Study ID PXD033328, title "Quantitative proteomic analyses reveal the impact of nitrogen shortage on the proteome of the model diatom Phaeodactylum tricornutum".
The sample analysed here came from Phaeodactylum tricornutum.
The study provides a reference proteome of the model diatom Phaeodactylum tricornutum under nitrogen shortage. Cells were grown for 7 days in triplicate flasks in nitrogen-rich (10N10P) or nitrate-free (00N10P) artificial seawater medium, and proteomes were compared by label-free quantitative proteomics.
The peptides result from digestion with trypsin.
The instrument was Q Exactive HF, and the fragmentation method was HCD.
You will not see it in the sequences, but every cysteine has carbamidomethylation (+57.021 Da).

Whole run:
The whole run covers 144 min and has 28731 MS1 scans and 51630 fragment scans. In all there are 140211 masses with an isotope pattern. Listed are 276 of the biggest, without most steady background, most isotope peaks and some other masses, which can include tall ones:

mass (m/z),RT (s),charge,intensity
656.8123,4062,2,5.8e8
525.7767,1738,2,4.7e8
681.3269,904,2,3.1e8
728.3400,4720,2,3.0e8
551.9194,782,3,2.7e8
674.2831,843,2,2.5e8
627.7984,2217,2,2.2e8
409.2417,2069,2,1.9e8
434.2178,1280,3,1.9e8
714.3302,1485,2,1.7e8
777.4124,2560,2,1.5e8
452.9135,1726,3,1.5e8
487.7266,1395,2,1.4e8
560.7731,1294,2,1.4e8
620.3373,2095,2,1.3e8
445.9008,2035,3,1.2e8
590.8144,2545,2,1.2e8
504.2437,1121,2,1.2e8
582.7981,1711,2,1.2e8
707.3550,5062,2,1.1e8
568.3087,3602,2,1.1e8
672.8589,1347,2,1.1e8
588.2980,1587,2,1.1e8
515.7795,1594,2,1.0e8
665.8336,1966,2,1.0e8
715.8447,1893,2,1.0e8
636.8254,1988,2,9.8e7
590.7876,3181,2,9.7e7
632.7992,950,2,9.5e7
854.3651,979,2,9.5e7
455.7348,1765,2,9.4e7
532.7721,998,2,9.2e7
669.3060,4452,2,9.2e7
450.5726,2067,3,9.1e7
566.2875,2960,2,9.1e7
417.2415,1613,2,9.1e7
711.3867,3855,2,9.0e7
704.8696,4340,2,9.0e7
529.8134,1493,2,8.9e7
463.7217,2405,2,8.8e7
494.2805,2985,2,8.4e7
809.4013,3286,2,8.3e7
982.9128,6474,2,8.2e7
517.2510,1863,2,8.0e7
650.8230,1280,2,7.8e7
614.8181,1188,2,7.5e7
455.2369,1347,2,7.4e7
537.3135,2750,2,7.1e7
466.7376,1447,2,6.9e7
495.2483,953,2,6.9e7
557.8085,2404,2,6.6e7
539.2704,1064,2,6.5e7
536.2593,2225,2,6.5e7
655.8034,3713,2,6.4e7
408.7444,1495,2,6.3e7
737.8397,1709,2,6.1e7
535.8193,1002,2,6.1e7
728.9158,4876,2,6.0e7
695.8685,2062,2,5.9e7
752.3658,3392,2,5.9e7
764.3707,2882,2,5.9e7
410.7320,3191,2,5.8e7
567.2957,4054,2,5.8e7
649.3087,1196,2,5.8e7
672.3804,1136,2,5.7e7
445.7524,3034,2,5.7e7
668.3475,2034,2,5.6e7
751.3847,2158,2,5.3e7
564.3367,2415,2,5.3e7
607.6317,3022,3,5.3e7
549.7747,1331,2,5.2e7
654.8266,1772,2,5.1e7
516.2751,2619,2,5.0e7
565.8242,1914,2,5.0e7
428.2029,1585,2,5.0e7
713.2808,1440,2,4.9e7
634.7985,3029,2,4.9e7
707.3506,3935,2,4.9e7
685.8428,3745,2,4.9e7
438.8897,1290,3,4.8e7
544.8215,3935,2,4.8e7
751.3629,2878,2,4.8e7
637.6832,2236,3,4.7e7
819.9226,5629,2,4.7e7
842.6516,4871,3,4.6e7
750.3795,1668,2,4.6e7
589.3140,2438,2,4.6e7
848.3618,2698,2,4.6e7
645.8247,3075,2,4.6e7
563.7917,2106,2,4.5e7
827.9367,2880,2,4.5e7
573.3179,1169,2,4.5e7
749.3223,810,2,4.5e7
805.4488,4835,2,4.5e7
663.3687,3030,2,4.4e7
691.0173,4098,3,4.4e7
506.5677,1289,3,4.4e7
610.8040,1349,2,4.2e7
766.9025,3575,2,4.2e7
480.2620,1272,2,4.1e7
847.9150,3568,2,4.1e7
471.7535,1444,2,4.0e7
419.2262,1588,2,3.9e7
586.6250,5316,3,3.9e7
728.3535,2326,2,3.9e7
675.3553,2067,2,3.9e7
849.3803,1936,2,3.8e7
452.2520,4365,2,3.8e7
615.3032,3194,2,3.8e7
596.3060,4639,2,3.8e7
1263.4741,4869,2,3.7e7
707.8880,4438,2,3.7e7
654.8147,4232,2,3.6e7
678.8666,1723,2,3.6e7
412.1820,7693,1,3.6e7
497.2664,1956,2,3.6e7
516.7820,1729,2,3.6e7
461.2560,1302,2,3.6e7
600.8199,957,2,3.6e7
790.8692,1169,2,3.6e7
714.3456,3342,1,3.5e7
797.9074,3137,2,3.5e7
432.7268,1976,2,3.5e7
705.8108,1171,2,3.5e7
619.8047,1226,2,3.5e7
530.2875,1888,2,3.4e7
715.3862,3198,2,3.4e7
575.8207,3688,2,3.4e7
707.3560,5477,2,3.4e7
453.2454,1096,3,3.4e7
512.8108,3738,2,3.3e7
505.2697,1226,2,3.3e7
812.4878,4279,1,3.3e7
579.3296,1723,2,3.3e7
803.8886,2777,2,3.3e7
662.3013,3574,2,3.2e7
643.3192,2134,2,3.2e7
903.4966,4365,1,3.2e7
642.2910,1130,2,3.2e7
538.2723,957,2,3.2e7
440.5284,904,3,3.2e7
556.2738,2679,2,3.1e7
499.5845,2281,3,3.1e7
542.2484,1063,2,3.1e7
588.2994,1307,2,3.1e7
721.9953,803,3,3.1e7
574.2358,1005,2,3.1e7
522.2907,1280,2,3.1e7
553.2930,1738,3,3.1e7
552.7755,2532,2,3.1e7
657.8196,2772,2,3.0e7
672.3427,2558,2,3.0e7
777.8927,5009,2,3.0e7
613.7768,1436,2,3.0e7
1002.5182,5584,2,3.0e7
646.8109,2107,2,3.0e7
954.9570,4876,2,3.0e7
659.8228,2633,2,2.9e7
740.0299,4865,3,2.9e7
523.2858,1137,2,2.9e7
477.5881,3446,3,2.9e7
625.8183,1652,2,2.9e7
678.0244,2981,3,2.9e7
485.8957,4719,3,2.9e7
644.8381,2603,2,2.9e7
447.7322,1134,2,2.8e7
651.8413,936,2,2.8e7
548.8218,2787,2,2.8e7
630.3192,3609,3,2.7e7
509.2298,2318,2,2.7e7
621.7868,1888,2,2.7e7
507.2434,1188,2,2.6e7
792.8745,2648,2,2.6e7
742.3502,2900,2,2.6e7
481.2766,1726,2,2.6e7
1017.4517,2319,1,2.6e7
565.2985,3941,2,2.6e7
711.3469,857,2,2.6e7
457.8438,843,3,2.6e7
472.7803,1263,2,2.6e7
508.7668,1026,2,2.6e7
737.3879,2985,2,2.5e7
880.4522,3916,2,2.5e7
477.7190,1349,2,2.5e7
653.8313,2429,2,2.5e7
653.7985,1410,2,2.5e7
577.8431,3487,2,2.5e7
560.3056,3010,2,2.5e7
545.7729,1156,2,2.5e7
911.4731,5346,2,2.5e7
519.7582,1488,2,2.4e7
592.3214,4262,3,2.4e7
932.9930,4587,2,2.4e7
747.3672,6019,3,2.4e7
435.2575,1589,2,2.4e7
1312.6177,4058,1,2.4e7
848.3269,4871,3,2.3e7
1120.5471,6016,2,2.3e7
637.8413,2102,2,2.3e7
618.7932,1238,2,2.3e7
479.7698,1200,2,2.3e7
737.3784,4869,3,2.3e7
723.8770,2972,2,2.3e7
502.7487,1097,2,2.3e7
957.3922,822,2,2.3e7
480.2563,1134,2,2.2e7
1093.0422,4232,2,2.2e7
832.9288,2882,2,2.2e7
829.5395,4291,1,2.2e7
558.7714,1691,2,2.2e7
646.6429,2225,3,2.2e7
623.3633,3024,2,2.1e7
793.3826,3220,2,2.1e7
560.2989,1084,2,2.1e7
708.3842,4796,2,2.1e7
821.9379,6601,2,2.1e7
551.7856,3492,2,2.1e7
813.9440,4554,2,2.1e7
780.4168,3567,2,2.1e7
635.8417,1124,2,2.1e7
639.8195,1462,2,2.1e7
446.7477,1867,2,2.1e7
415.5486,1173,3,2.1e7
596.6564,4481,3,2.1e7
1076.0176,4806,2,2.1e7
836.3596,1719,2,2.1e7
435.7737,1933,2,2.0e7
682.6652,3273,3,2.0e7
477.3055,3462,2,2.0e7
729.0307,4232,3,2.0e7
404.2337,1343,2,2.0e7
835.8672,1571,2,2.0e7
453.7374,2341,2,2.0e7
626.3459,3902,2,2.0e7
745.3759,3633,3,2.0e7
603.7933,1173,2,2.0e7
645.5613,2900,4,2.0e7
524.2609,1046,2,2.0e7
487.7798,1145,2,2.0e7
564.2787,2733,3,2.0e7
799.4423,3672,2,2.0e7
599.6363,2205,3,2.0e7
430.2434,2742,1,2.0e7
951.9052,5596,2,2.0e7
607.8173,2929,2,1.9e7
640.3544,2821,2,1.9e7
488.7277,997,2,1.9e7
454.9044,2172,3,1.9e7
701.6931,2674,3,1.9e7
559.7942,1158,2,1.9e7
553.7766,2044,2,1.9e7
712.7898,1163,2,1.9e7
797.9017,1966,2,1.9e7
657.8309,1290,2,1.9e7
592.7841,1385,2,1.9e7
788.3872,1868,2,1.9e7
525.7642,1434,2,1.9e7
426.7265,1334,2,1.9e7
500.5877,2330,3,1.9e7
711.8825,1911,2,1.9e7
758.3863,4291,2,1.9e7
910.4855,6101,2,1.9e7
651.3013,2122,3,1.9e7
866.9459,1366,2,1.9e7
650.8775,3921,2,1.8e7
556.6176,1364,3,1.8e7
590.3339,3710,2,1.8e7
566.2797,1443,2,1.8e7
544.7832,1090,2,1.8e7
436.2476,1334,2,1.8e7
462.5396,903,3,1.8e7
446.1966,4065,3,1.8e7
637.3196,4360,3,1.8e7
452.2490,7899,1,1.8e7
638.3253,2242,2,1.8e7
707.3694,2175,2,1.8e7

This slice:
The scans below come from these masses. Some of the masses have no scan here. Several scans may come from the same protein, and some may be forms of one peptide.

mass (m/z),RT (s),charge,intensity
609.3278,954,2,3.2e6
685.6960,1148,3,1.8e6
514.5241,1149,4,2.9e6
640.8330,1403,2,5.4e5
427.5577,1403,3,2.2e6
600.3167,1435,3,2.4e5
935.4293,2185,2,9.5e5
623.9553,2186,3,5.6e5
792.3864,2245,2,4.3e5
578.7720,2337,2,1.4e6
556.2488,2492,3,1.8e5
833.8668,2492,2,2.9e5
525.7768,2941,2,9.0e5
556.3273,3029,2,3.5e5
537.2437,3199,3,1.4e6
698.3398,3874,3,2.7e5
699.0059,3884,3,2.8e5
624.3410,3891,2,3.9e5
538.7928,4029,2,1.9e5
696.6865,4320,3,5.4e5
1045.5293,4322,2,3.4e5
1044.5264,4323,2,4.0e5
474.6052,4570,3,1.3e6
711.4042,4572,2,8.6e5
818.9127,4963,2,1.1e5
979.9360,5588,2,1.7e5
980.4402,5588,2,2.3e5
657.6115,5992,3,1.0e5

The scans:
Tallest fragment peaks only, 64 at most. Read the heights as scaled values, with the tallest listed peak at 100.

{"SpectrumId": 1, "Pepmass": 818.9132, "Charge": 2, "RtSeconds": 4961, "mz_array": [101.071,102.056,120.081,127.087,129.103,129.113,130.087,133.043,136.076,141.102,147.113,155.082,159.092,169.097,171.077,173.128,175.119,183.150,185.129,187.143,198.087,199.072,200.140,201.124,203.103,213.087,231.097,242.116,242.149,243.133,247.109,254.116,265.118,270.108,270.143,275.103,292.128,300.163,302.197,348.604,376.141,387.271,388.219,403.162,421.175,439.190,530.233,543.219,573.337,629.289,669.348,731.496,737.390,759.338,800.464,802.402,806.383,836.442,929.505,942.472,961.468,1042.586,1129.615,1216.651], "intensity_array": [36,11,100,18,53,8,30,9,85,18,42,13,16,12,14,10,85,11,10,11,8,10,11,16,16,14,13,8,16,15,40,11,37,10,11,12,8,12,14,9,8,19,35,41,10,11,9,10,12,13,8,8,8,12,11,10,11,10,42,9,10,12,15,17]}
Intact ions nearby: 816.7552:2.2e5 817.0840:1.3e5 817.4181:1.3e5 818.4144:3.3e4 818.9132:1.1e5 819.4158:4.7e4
Peak assignments:
y1 175.119
y3 387.271
y5 573.337
y7 800.464
y8 929.505
y9 1042.586
y10 1129.615
y11 1216.651
b3 421.175
b2-H2O 275.103
b3-H2O 403.162
a1 102.056
a2 265.118
imm Q 101.071
imm R 129.113
imm Y 136.076
Putative IDs:
1) EYQSSLEQVADLVR	high, 99%
Protein: Phosphoinositide phospholipase C (PHATRDRAFT_49771, B7GBU7)

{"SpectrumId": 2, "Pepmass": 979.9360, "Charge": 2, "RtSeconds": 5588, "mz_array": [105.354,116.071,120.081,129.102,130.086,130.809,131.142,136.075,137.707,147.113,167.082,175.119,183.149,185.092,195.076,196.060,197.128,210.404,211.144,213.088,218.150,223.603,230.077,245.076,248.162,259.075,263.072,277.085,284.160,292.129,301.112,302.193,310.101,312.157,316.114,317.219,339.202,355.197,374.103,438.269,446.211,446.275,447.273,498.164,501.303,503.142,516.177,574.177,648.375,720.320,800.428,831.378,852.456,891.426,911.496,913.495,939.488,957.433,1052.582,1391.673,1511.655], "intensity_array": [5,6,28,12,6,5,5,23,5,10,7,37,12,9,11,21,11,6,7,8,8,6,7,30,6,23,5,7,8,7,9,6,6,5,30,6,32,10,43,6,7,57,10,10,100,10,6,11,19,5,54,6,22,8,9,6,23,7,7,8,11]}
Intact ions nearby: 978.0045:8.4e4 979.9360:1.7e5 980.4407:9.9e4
Peak assignments:
y1 147.113
y2 218.150
y3 317.219
y5 501.303
y6 648.375
y8 852.456
y9 939.488
y10 1052.582
b2 277.085
y1-H2O 129.102
y1-NH3 130.086
b2-CH4SO 213.088
b2-H2O 259.075
b3-H2O 374.103
b4-H2O 503.142
b5-H2O 574.177
internal-PSV 284.160
internal-SGF 292.129
internal-DEA 316.114
internal-PSVA 355.197
imm F 120.081
Putative IDs:
1) EM[Oxidation]DEAEDAISGFFPSVAK	high, 99%
Protein: glutathione dehydrogenase (ascorbate) (PHATRDRAFT_36641, B7G1X6)

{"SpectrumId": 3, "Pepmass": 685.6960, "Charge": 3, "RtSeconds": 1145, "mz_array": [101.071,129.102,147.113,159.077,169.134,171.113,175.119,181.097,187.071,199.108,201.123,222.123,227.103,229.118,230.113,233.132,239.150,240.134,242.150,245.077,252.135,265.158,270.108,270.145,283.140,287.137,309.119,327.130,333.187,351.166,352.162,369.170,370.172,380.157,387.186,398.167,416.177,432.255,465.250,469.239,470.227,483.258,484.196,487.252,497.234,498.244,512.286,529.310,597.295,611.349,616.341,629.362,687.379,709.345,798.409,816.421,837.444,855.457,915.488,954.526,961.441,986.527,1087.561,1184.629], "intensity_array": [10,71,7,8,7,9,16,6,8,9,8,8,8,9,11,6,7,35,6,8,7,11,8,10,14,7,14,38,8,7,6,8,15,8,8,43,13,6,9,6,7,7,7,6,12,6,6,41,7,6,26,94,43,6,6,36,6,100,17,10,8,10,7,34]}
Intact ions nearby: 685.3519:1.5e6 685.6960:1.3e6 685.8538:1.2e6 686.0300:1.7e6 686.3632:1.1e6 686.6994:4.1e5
Peak assignments:
y1 175.119
y3 333.187
y4 432.255
y5 529.310
y5^2 265.158
y6 616.341
y7 687.379
y8 816.421
y9 915.488
y10 986.527
y12 1184.629
b3 387.186
y5-NH3 512.286
y8-H2O 798.409
b2-H2O 240.134
internal-PTA-H2O 252.135
internal-PTA 270.145
imm Q 101.071
Putative IDs:
1) EKEDLQKPTAVEASPVASR	high, 99%
Protein: Uncharacterized protein (PHATRDRAFT_54026, B7FQB2)
Probably mixed in: EGTGAVPEPGQTVK (2+, m/z 685.35): y1 147.113, b2 187.071, b5 416.177, y6 629.362, y8 855.457, y9 954.526

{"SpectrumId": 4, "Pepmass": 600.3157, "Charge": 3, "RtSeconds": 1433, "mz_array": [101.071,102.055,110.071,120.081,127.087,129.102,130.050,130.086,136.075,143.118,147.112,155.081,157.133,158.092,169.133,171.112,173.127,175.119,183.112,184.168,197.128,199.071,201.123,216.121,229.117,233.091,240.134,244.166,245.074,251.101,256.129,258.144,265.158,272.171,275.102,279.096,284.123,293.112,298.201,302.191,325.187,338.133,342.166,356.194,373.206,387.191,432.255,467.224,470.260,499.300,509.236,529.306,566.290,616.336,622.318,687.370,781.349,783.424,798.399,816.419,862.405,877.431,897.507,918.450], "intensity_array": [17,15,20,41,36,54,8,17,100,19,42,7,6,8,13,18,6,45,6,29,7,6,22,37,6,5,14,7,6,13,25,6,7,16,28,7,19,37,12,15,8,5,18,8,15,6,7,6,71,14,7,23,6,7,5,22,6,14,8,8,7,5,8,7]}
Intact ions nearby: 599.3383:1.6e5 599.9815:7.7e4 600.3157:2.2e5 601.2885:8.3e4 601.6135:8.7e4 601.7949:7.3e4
Peak assignments:
y1 175.119
y4 432.255
y5 529.306
y5^2 265.158
y6 616.336
y7 687.370
y8 816.419
b2 245.074
b6^2 356.194
y1-NH3 158.092
y8-H2O 798.399
a1 102.055
imm Q 101.071
Putative IDs:
1) EDLQKPTAVEASPVASR with an M+1 precursor	fairly high, 90%
Protein: Uncharacterized protein (PHATRDRAFT_54026, B7FQB2)

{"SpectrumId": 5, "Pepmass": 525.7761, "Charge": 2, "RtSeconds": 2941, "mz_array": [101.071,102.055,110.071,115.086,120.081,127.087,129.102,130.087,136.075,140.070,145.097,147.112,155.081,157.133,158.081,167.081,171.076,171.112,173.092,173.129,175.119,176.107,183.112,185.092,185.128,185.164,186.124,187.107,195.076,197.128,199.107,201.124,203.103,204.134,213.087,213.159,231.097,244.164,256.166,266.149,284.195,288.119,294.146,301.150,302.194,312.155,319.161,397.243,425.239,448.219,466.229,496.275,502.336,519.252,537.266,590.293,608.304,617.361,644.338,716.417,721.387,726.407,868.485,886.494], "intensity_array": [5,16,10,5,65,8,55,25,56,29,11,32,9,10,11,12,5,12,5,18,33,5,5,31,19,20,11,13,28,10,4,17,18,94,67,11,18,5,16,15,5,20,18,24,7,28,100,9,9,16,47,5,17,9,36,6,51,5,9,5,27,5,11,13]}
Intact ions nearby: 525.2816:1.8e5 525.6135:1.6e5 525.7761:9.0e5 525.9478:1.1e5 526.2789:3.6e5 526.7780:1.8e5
Peak assignments:
y1 147.112
y2 204.134
y3 319.161
y4 466.229
y5 537.266
y6 608.304
y7 721.387
b2 231.097
y1-H2O 129.102
y1-NH3 130.087
y2-H2O 186.124
y2-NH3 187.107
y3-H2O 301.150
y4-H2O 448.219
y5-H2O 519.252
y6-H2O 590.293
b2-H2O 213.087
b3-H2O 312.155
b4-H2O 425.239
b5-H2O 496.275
a1 102.055
a2 203.103
internal-LA-CO 157.133
internal-TV-CO 173.129
internal-TV-H2O 183.112
internal-LA 185.128
internal-VL-CO 185.164
internal-TV 201.124
internal-VL 213.159
internal-LAA 256.166
internal-VLA 284.195
imm F 120.081
Putative IDs:
1) ETVLAAFDGK	high, 99%
Protein: NAD(P)-binding domain-containing protein (PTTT1_LOCUS37925, A0A8J9X9U8)

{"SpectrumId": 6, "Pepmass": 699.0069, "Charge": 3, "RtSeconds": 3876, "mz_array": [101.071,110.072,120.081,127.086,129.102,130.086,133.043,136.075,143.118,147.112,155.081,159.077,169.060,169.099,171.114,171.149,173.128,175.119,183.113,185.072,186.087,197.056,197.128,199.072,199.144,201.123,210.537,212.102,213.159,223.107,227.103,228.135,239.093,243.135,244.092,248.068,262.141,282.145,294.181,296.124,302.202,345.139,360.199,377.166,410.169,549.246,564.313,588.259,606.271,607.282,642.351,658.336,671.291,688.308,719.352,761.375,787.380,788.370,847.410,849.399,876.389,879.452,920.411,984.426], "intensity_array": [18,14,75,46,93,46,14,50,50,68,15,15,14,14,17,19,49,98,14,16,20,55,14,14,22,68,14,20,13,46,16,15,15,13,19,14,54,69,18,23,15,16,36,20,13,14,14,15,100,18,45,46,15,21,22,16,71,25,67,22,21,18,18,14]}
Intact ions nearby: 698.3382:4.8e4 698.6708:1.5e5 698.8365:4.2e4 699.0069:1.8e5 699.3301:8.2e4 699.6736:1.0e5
Peak assignments:
y1 147.112
y2 262.141
y3 377.166
y5 549.246
y6 606.271
y7 719.352
y9 847.410
b2 201.123
b7 688.308
b8 787.380
y1-H2O 129.102
y1-NH3 130.086
y6-H2O 588.259
b2-H2O 183.113
b7-NH3 671.291
a2 173.128
internal-VGA 228.135
internal-GTAD 345.139
imm Q 101.071
imm C(cam) 133.043
Putative IDs:
1) LSQGCAAVISCVGAIGTADDK with an M+2 precursor	high, 99%
Protein: NAD(P)-binding domain-containing protein (PTTT1_LOCUS37925, A0A8J9X9U8)

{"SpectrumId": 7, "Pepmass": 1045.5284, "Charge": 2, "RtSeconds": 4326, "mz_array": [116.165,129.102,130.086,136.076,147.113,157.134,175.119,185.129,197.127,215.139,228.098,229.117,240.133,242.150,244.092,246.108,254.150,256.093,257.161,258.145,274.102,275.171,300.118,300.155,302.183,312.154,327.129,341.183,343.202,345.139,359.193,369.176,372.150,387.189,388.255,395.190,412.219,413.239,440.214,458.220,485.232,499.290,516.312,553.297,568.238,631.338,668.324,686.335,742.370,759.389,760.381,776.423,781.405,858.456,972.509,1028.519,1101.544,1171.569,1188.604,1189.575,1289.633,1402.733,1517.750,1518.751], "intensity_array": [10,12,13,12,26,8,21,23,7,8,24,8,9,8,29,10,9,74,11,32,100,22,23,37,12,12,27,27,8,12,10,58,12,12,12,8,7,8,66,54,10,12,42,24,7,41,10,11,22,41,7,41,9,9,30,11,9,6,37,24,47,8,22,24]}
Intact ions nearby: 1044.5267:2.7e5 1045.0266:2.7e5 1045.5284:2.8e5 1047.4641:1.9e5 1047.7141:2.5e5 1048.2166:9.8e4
Peak assignments:
y1 147.113
y2 275.171
y3 388.255
y4 516.312
y5 631.338
y6 759.389
y7 858.456
y8 972.509
y9 1101.544
y11 1289.633
y13 1517.750
b3 274.102
b4 387.189
b5 458.220
b7 686.335
y1-H2O 129.102
y1-NH3 130.086
y2-H2O 257.161
y2-NH3 258.145
y4-NH3 499.290
y6-NH3 742.370
y10-NH3 1171.569
b3-H2O 256.093
b4-H2O 369.176
b5-H2O 440.214
b6-H2O 553.297
b7-H2O 668.324
b8-H2O 781.405
a3 246.108
a4 359.193
internal-IA-CO 157.134
internal-IA 185.129
internal-TI-H2O 197.127
internal-TI 215.139
internal-LD 229.117
internal-QI 242.150
internal-EN 244.092
internal-ALD 300.155
internal-QDQ 372.150
internal-IALD 413.239
internal-QDQI 485.232
y13 13C 1518.751
Putative IDs:
1) DGTIALDLTSENVQDQIQK with an M+2 precursor	high, 99%
Protein: NAD(P)-binding domain-containing protein (PTTT1_LOCUS37925, A0A8J9X9U8)

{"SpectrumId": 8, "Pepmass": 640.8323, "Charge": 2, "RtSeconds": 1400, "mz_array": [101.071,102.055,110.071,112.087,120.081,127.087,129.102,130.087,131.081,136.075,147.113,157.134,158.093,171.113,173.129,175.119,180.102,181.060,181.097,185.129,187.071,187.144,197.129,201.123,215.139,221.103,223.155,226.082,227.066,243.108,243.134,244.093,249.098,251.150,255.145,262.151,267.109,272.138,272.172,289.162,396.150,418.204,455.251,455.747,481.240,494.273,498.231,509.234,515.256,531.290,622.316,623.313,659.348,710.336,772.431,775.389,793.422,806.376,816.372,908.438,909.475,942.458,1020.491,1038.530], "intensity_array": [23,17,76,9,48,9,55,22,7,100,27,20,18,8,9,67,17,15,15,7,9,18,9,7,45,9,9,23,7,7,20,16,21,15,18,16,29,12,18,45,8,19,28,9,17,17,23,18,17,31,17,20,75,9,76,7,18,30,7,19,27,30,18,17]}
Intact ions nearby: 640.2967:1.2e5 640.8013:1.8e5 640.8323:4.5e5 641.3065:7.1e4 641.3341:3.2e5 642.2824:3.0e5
Peak assignments:
y1 175.119
y2 289.162
y3 418.204
y4 531.290
y5 659.348
y6 772.431
y7^2 455.251
y8 1038.530
b2 243.134
b4 509.234
b5 622.316
y1-NH3 158.093
y2-NH3 272.138
a2 215.139
a4 481.240
internal-EEH 396.150
imm Q 101.071
imm E 102.055
imm H 110.071
imm R-NH3 112.087
Putative IDs:
1) LEEHLQLENR	high, 99%
Protein: glutathione dehydrogenase (ascorbate) (PHATRDRAFT_36641, B7G1X6)

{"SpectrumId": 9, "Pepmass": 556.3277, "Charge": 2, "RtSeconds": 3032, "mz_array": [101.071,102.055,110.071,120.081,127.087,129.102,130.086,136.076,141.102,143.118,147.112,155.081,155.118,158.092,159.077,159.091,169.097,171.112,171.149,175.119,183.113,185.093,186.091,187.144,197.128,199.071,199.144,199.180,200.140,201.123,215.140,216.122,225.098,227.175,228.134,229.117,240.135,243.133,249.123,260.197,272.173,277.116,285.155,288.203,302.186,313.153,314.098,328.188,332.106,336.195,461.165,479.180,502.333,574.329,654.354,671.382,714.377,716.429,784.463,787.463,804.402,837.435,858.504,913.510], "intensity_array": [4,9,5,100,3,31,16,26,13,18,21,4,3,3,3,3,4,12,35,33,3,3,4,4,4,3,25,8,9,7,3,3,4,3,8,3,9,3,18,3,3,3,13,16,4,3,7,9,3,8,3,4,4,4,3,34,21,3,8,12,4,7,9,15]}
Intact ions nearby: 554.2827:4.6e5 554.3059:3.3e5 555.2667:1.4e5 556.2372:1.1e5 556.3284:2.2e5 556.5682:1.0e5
Peak assignments:
y1 175.119
y5 574.329
y6 671.382
y6^2 336.195
y7 784.463
y8 913.510
b2 199.144
b3 328.188
y1-NH3 158.092
y6-NH3 654.354
a2 171.149
internal-PTN 313.153
imm E 102.055
Putative IDs:
1) VVELPTNLAR	high, 99%
Protein: Phosphoinositide phospholipase C (PHATRDRAFT_49771, B7GBU7)

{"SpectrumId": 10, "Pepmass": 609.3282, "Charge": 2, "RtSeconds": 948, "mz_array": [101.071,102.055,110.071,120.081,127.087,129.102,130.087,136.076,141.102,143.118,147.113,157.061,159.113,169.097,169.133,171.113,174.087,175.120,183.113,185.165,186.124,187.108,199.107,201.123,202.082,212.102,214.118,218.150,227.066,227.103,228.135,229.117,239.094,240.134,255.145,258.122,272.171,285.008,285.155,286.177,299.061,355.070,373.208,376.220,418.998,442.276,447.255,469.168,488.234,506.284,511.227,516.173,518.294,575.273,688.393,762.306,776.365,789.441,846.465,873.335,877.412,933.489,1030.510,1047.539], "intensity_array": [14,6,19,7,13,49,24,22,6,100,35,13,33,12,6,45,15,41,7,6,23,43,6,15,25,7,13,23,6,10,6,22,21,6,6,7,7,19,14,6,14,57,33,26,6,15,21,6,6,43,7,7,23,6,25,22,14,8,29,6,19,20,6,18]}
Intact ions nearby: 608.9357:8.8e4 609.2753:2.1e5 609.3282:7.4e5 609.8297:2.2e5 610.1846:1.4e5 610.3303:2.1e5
Peak assignments:
y1 147.113
y2 218.150
y4 376.220
y5 447.255
y6 518.294
y8 688.393
y9 789.441
y10 846.465
y11 933.489
y12 1047.539
b2 171.113
b3 285.155
y1-H2O 129.102
y1-NH3 130.087
y2-NH3 201.123
y12-NH3 1030.510
a2 143.118
Putative IDs:
1) AVNSGTGLAASAAK	high, 99%
Protein: NAD(P)-binding domain-containing protein (PTTT1_LOCUS37925, A0A8J9X9U8)

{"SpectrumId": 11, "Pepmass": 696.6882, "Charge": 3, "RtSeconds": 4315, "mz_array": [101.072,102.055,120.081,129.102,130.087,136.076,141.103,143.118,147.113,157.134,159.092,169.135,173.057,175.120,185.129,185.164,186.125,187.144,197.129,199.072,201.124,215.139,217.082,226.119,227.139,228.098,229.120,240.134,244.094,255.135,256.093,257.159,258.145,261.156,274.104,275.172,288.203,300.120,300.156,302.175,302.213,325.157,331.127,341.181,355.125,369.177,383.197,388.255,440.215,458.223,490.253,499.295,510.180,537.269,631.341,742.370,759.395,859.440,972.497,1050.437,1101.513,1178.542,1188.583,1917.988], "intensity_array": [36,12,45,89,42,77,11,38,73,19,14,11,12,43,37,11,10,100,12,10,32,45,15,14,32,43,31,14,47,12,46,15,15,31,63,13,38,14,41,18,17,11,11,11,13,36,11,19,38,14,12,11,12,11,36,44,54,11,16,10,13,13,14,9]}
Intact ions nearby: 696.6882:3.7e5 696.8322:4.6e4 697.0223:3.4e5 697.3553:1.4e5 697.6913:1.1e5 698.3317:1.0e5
Peak assignments:
y1 147.113
y2 275.172
y3 388.255
y5 631.341
y6 759.395
y8 972.497
y10 1188.583
b2 173.057
b3 274.104
b5 458.223
y1-H2O 129.102
y1-NH3 130.087
y2-H2O 257.159
y2-NH3 258.145
y4-NH3 499.295
y6-NH3 742.370
b3-H2O 256.093
b4-H2O 369.177
b5-H2O 440.215
internal-ALD 300.156
internal-SEN 331.127
imm Q 101.072
imm E 102.055
Putative IDs:
1) DGTIALDLTSENVQDQIQK	high, 99%
Protein: NAD(P)-binding domain-containing protein (PTTT1_LOCUS37925, A0A8J9X9U8)

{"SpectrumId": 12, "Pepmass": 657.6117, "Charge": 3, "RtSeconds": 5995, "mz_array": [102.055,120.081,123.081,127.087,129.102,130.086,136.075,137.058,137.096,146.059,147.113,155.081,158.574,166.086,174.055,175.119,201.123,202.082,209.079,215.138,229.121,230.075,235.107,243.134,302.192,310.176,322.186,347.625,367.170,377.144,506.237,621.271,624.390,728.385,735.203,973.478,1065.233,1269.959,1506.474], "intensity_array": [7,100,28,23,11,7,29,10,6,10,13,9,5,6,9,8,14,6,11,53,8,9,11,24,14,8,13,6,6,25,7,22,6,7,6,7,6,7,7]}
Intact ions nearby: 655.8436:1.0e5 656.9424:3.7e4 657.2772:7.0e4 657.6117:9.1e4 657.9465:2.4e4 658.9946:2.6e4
Peak assignments: none
Putative IDs: unidentified

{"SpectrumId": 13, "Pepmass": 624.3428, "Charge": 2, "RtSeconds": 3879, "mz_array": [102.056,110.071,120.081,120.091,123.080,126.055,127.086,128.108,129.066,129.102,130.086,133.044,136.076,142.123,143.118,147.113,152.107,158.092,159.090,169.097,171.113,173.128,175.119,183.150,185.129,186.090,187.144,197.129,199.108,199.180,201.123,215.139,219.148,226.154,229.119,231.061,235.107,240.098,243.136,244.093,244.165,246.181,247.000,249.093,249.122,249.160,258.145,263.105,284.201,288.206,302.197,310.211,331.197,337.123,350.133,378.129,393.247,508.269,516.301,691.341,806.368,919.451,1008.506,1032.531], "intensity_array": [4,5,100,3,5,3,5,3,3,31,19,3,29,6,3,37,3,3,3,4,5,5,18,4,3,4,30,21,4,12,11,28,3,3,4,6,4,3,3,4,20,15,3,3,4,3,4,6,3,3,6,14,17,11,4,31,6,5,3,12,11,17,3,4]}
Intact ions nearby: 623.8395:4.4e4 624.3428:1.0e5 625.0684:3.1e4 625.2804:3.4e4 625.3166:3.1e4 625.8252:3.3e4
Peak assignments:
y1 147.113
y2 244.165
y3 331.197
y6 691.341
y7 806.368
y8 919.451
y9 1032.531
b2 215.139
y1-H2O 129.102
y1-NH3 130.086
y2-H2O 226.154
b2-H2O 197.129
b3-H2O 310.211
a2 187.144
imm C(cam) 133.044
Putative IDs:
1) LTLLDCSLSPK with an M+1 precursor	high, 99%
Protein: glutathione dehydrogenase (ascorbate) (PHATRDRAFT_36641, B7G1X6)

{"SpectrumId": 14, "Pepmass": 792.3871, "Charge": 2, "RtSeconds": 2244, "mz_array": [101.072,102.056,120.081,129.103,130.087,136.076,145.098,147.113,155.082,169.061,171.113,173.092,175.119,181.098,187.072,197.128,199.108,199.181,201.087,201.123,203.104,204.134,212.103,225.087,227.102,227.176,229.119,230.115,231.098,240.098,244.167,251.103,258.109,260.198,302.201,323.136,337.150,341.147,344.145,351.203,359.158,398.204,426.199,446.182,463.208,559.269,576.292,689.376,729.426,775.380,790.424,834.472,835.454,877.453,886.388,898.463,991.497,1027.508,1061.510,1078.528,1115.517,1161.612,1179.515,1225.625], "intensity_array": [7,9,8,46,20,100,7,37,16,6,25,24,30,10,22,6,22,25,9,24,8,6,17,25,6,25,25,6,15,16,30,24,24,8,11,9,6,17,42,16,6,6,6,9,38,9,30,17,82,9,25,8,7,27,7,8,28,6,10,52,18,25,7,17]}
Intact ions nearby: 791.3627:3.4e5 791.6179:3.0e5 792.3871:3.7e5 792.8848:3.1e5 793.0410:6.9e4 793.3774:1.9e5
Peak assignments:
y1 147.113
y2 260.198
y8 898.463
y9 1027.508
y11 1225.625
b2 187.072
b3 258.109
b4 359.158
y1-H2O 129.103
y1-NH3 130.087
y8-CH4SO 834.472
y11-CH4SO 1161.612
b2-H2O 169.061
b3-H2O 240.098
b4-H2O 341.147
a1 102.056
a3 230.115
imm Y 136.076
Putative IDs:
1) EGATPTEGGM[Oxidation]TLYLK	high, 99%
Protein: glutathione dehydrogenase (ascorbate) (PHATRDRAFT_36641, B7G1X6)

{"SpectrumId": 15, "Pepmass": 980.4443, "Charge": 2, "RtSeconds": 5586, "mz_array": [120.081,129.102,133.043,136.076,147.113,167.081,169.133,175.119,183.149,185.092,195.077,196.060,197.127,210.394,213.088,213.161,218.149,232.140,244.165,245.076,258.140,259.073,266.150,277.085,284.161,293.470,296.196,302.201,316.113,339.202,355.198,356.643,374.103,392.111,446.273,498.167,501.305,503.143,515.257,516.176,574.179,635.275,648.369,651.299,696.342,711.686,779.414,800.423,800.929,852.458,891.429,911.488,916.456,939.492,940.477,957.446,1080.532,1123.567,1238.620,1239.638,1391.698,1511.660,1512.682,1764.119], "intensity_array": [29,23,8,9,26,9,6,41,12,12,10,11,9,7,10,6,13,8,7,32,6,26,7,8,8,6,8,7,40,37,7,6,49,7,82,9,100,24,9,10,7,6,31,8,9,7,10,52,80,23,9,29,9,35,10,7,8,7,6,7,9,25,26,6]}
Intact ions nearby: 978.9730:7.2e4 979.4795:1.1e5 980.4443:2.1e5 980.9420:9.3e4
Peak assignments:
y1 147.113
y2 218.149
y5 501.305
y6 648.369
y8 852.458
y9 939.492
b2 277.085
b3 392.111
y1-H2O 129.102
b2-CH4SO 213.088
b2-H2O 259.073
b3-H2O 374.103
b4-H2O 503.143
b5-H2O 574.179
internal-PSV-H2O 266.150
internal-PSV 284.161
internal-DEA 316.113
internal-PSVA 355.198
imm F 120.081
Putative IDs:
1) EM[Oxidation]DEAEDAISGFFPSVAK with an M+1 precursor	high, 99%
Protein: glutathione dehydrogenase (ascorbate) (PHATRDRAFT_36641, B7G1X6)

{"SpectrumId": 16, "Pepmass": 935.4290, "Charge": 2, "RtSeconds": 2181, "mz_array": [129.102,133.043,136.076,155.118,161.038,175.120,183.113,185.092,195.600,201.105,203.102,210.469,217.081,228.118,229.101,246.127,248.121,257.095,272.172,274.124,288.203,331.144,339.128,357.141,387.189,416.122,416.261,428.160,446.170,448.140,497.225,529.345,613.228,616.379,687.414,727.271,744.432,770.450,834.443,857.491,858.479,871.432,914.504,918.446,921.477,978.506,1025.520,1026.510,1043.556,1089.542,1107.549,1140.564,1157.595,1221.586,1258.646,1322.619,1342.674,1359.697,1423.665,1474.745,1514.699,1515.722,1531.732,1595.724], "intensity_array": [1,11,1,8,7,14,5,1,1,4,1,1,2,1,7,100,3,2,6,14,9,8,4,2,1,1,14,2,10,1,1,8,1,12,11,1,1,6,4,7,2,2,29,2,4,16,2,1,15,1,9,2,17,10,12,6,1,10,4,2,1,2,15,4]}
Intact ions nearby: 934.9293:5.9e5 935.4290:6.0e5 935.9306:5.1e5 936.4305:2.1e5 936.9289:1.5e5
Peak assignments:
y1 175.120
y2 288.203
y3 416.261
y4 529.345
y5 616.379
y6 687.414
y7 834.443
y8 921.477
y9 978.506
y10 1107.549
y11 1221.586
y12 1322.619
y13 1423.665
y15 1595.724
b2 274.124
b3 331.144
b4 446.170
y7-CH4SO 770.450
y9-CH4SO 914.504
y10-H2O 1089.542
y11-CH4SO 1157.595
y15-CH4SO 1531.732
b4-H2O 428.160
a1 133.043
a2 246.127
internal-TT-H2O 185.092
internal-TT 203.102
internal-DT 217.081
internal-IGDT 387.189
Putative IDs:
1) CIGDTTNEGSM[Oxidation]ASLQIR with an M+1 precursor	high, 99%
Protein: Uncharacterized protein (PHATRDRAFT_54026, B7FQB2)

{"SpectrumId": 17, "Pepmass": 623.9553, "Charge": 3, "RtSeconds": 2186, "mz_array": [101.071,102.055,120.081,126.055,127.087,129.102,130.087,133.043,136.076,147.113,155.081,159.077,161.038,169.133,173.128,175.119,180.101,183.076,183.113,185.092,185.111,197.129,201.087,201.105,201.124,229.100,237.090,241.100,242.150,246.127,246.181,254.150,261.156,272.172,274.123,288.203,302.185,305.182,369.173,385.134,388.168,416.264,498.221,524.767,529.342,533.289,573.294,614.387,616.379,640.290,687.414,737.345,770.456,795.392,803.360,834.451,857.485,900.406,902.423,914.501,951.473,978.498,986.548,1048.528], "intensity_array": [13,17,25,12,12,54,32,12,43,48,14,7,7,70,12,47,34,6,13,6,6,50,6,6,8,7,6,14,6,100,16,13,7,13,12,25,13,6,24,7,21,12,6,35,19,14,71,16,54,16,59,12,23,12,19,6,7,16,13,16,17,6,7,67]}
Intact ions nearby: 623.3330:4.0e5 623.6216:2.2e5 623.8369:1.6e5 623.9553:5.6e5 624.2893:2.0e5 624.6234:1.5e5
Peak assignments:
y1 175.119
y2 288.203
y3 416.264
y4 529.342
y5 616.379
y6 687.414
y7 834.451
y9 978.498
b2 274.123
y7-CH4SO 770.456
y8-CH4SO 857.485
y9-CH4SO 914.501
a1 133.043
a2 246.127
imm Q 101.071
imm E 102.055
Putative IDs:
1) CIGDTTNEGSM[Oxidation]ASLQIR with an M+1 precursor	high, 98%
Protein: Uncharacterized protein (PHATRDRAFT_54026, B7FQB2)

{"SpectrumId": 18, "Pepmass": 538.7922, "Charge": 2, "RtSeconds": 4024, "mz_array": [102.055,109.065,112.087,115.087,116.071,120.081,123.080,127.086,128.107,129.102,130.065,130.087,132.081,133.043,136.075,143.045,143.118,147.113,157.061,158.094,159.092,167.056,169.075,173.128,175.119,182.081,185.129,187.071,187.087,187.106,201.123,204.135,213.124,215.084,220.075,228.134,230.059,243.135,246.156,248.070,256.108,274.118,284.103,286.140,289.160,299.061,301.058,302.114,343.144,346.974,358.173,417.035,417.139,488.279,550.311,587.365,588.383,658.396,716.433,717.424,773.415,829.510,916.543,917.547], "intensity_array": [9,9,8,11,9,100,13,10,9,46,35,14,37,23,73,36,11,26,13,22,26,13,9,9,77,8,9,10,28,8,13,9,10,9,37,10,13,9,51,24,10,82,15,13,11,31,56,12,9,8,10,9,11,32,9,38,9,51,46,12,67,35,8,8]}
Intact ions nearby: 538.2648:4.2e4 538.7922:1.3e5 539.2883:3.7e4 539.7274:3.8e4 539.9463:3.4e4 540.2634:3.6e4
Peak assignments:
y1 175.119
y6 716.433
y7 829.510
y8 916.543
b2 248.070
y1-NH3 158.094
b2-H2O 230.059
b3-H2O 343.144
a1 133.043
a2 220.075
imm E 102.055
imm R-NH3 112.087
y8 13C 917.547
Putative IDs:
1) CSLESVLLR	fairly high, 95%
Protein: glutathione dehydrogenase (ascorbate) (PHATRDRAFT_36641, B7G1X6)

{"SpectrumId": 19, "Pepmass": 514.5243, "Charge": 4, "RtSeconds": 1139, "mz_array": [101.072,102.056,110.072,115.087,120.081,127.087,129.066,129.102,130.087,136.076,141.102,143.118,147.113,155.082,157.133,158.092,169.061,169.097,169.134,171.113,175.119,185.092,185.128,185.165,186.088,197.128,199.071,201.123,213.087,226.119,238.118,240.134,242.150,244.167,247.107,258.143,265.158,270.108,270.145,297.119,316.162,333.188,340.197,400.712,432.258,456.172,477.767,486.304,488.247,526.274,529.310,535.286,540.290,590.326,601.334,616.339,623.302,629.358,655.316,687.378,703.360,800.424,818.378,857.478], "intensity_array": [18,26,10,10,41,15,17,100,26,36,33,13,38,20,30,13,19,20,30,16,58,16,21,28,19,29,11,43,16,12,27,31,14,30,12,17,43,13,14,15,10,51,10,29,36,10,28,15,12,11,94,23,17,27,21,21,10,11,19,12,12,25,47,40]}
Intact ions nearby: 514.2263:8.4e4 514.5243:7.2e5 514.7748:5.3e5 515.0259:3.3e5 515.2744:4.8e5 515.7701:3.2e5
The same neutral mass as scan 3, in a different charge state and at about the same time. Recurring here: that scan's y1, y3, y4, y5, y5^2, y6 and y7.
Peak assignments:
y1 175.119
y3 333.188
y4 432.258
y5 529.310
y5^2 265.158
y6 616.339
y7 687.378
b2 258.143
b9^2 535.286
y1-NH3 158.092
y3-NH3 316.162
b2-H2O 240.134
b3-H2O^2 185.092
b9-H2O^2 526.274
a1 102.056
internal-PTA 270.145
imm Q 101.072
Putative IDs:
1) EKEDLQKPTAVEASPVASR	fairly high, 90%
Protein: Uncharacterized protein (PHATRDRAFT_54026, B7FQB2)

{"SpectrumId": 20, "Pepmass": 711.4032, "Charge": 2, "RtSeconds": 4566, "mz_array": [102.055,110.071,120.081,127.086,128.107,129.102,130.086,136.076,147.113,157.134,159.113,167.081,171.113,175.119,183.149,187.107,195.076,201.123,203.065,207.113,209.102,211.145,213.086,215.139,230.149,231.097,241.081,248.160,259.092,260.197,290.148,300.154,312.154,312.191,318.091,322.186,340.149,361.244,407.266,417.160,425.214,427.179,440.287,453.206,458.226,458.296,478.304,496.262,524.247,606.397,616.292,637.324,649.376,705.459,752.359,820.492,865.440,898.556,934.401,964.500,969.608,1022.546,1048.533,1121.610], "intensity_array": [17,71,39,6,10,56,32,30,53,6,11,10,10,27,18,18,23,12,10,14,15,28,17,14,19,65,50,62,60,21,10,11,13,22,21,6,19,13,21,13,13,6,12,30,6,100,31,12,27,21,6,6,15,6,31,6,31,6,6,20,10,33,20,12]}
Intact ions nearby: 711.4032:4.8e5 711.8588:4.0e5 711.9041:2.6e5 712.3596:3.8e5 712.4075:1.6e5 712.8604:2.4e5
Peak assignments:
y1 147.113
y2 248.160
y3 361.244
y4 458.296
y8 898.556
y9 969.608
b2 203.065
b4 453.206
b5 524.247
b6 637.324
b7 752.359
b8 865.440
b9 964.500
y1-H2O 129.102
y1-NH3 130.086
y2-H2O 230.149
y4-H2O 440.287
a4 425.214
internal-ALD 300.154
internal-PLT 312.191
internal-LHA 322.186
imm H 110.071
Putative IDs:
1) DSLHALDLVPLTK	high, 99%
Protein: Uncharacterized protein (PHATRDRAFT_54026, B7FQB2)

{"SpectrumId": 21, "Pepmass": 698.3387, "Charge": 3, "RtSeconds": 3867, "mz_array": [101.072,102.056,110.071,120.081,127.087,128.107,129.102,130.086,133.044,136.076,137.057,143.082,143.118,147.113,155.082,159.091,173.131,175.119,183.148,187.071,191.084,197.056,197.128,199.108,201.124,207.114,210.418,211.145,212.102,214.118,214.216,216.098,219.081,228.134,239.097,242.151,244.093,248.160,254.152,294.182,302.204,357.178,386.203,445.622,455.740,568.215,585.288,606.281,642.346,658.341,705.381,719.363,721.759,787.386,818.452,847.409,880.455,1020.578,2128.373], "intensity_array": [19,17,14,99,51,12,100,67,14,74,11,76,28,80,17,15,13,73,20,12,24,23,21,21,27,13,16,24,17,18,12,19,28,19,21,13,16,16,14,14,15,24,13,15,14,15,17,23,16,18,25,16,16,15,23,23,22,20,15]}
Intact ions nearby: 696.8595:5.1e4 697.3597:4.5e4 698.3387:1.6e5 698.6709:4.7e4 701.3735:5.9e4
Peak assignments:
y1 147.113
y6 606.281
y7 719.363
y9 847.409
b2 201.124
b4 386.203
b8 787.386
y1-H2O 129.102
y1-NH3 130.086
a2 173.131
imm Q 101.072
imm C(cam) 133.044
Putative IDs:
1) LSQGCAAVISCVGAIGTADDK	fairly high, 90%
Protein: NAD(P)-binding domain-containing protein (PTTT1_LOCUS37925, A0A8J9X9U8)

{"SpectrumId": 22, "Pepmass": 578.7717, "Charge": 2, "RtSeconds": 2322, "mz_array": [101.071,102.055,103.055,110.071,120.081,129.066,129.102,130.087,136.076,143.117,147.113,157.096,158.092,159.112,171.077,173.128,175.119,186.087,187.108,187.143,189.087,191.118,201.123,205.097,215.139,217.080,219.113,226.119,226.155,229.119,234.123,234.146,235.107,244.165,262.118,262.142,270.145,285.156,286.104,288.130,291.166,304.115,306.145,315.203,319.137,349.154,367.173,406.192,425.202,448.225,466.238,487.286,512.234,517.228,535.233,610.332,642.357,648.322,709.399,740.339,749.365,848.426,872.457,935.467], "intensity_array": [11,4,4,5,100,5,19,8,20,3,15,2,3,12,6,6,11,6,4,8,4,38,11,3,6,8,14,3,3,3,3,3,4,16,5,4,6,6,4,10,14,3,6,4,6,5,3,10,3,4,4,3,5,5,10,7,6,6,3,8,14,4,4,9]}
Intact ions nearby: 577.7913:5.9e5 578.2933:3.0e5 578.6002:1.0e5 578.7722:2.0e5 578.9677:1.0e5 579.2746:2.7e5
Peak assignments:
y1 147.113
y2 262.142
y3 425.202
y4 512.234
y6 740.339
b2 217.080
b3 304.115
y1-H2O 129.102
y1-NH3 130.087
b3-H2O 286.104
a2 189.087
imm Y 136.076
Putative IDs:
1) TDSILDSYDK	fairly high, 90%
Protein: NAD(P)-binding domain-containing protein (PTTT1_LOCUS37925, A0A8J9X9U8)

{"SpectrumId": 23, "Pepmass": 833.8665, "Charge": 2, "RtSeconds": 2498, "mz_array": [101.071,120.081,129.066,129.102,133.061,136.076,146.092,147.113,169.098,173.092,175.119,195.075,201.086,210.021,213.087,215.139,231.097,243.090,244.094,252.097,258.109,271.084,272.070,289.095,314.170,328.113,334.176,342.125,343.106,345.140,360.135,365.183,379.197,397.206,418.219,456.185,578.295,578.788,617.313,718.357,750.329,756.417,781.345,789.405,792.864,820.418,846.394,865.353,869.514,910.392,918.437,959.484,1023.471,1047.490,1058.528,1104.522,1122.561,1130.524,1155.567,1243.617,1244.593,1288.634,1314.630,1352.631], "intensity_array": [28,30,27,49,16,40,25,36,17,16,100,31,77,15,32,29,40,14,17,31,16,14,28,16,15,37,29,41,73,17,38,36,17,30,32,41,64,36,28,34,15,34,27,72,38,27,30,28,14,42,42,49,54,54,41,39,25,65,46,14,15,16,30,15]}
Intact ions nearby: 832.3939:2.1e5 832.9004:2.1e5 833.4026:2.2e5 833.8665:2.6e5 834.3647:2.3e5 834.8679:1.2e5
Peak assignments:
y1 175.119
y3 418.219
y5 617.313
y6 718.357
y7 789.405
y8 918.437
y9 1047.490
b2 289.095
b3 360.135
y10-CH4SO 1130.524
b2-H2O 271.084
b2-NH3 272.070
b3-H2O 342.125
b3-NH3 343.106
b4-NH3 456.185
a1 101.071
Putative IDs:
1) QCALM[Oxidation]EEATAQGWR	high, 99%
Protein: Uncharacterized protein (PHATRDRAFT_54026, B7FQB2)

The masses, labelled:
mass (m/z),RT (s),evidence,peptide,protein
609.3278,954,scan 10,AVNSGTGLAASAAK,NAD(P)-binding domain-containing protein (A0A8J9X9U8)
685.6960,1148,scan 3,EKEDLQKPTAVEASPVASR,Uncharacterized protein (B7FQB2)
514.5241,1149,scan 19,EKEDLQKPTAVEASPVASR,Uncharacterized protein (B7FQB2)
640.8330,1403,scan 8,LEEHLQLENR,glutathione dehydrogenase (ascorbate) (B7G1X6)
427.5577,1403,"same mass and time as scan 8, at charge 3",LEEHLQLENR,glutathione dehydrogenase (ascorbate) (B7G1X6)
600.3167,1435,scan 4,EDLQKPTAVEASPVASR with an M+1 precursor,Uncharacterized protein (B7FQB2)
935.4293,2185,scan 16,CIGDTTNEGSM[Oxidation]ASLQIR with an M+1 precursor,Uncharacterized protein (B7FQB2)
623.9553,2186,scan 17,CIGDTTNEGSM[Oxidation]ASLQIR with an M+1 precursor,Uncharacterized protein (B7FQB2)
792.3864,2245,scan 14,EGATPTEGGM[Oxidation]TLYLK,glutathione dehydrogenase (ascorbate) (B7G1X6)
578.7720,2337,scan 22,TDSILDSYDK,NAD(P)-binding domain-containing protein (A0A8J9X9U8)
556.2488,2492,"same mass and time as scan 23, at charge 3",QCALM[Oxidation]EEATAQGWR,Uncharacterized protein (B7FQB2)
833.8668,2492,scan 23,QCALM[Oxidation]EEATAQGWR,Uncharacterized protein (B7FQB2)
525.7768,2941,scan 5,ETVLAAFDGK,NAD(P)-binding domain-containing protein (A0A8J9X9U8)
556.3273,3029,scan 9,VVELPTNLAR,Phosphoinositide phospholipase C (B7GBU7)
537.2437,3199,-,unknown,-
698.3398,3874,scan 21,LSQGCAAVISCVGAIGTADDK,NAD(P)-binding domain-containing protein (A0A8J9X9U8)
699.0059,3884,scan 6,LSQGCAAVISCVGAIGTADDK with an M+2 precursor,NAD(P)-binding domain-containing protein (A0A8J9X9U8)
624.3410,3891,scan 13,LTLLDCSLSPK with an M+1 precursor,glutathione dehydrogenase (ascorbate) (B7G1X6)
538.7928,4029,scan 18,CSLESVLLR,glutathione dehydrogenase (ascorbate) (B7G1X6)
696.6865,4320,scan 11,DGTIALDLTSENVQDQIQK,NAD(P)-binding domain-containing protein (A0A8J9X9U8)
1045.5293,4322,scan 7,DGTIALDLTSENVQDQIQK with an M+2 precursor,NAD(P)-binding domain-containing protein (A0A8J9X9U8)
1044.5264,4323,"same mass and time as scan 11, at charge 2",DGTIALDLTSENVQDQIQK,NAD(P)-binding domain-containing protein (A0A8J9X9U8)
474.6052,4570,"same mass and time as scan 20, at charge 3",DSLHALDLVPLTK,Uncharacterized protein (B7FQB2)
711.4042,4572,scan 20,DSLHALDLVPLTK,Uncharacterized protein (B7FQB2)
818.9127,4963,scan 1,EYQSSLEQVADLVR,Phosphoinositide phospholipase C (B7GBU7)
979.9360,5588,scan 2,EM[Oxidation]DEAEDAISGFFPSVAK,glutathione dehydrogenase (ascorbate) (B7G1X6)
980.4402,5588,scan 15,EM[Oxidation]DEAEDAISGFFPSVAK with an M+1 precursor,glutathione dehydrogenase (ascorbate) (B7G1X6)
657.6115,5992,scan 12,unknown,-

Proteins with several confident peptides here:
- Scans 1 and 9: 2 peptides of Phosphoinositide phospholipase C (PHATRDRAFT_49771, B7GBU7). These scans cover residues 325-338 and 1200-1209 of its 1448 residues.
- Scans 2, 8, 13, 14, 15 and 18: 5 peptides of glutathione dehydrogenase (ascorbate) (PHATRDRAFT_36641, B7G1X6). These scans cover residues 34-48, 133-150, 167-185 and 197-207 of its 264 residues.
- Scans 3, 4, 16, 17, 19, 20 and 23: 5 peptides of Uncharacterized protein (PHATRDRAFT_54026, B7FQB2). These scans cover residues 17-35, 49-61, 110-126 and 224-237 of its 308 residues.
- Scans 5, 6, 7, 10, 11, 21 and 22: 5 peptides of NAD(P)-binding domain-containing protein (PTTT1_LOCUS37925, A0A8J9X9U8). These scans cover residues 121-174, 212-221 and 297-306 of its 314 residues.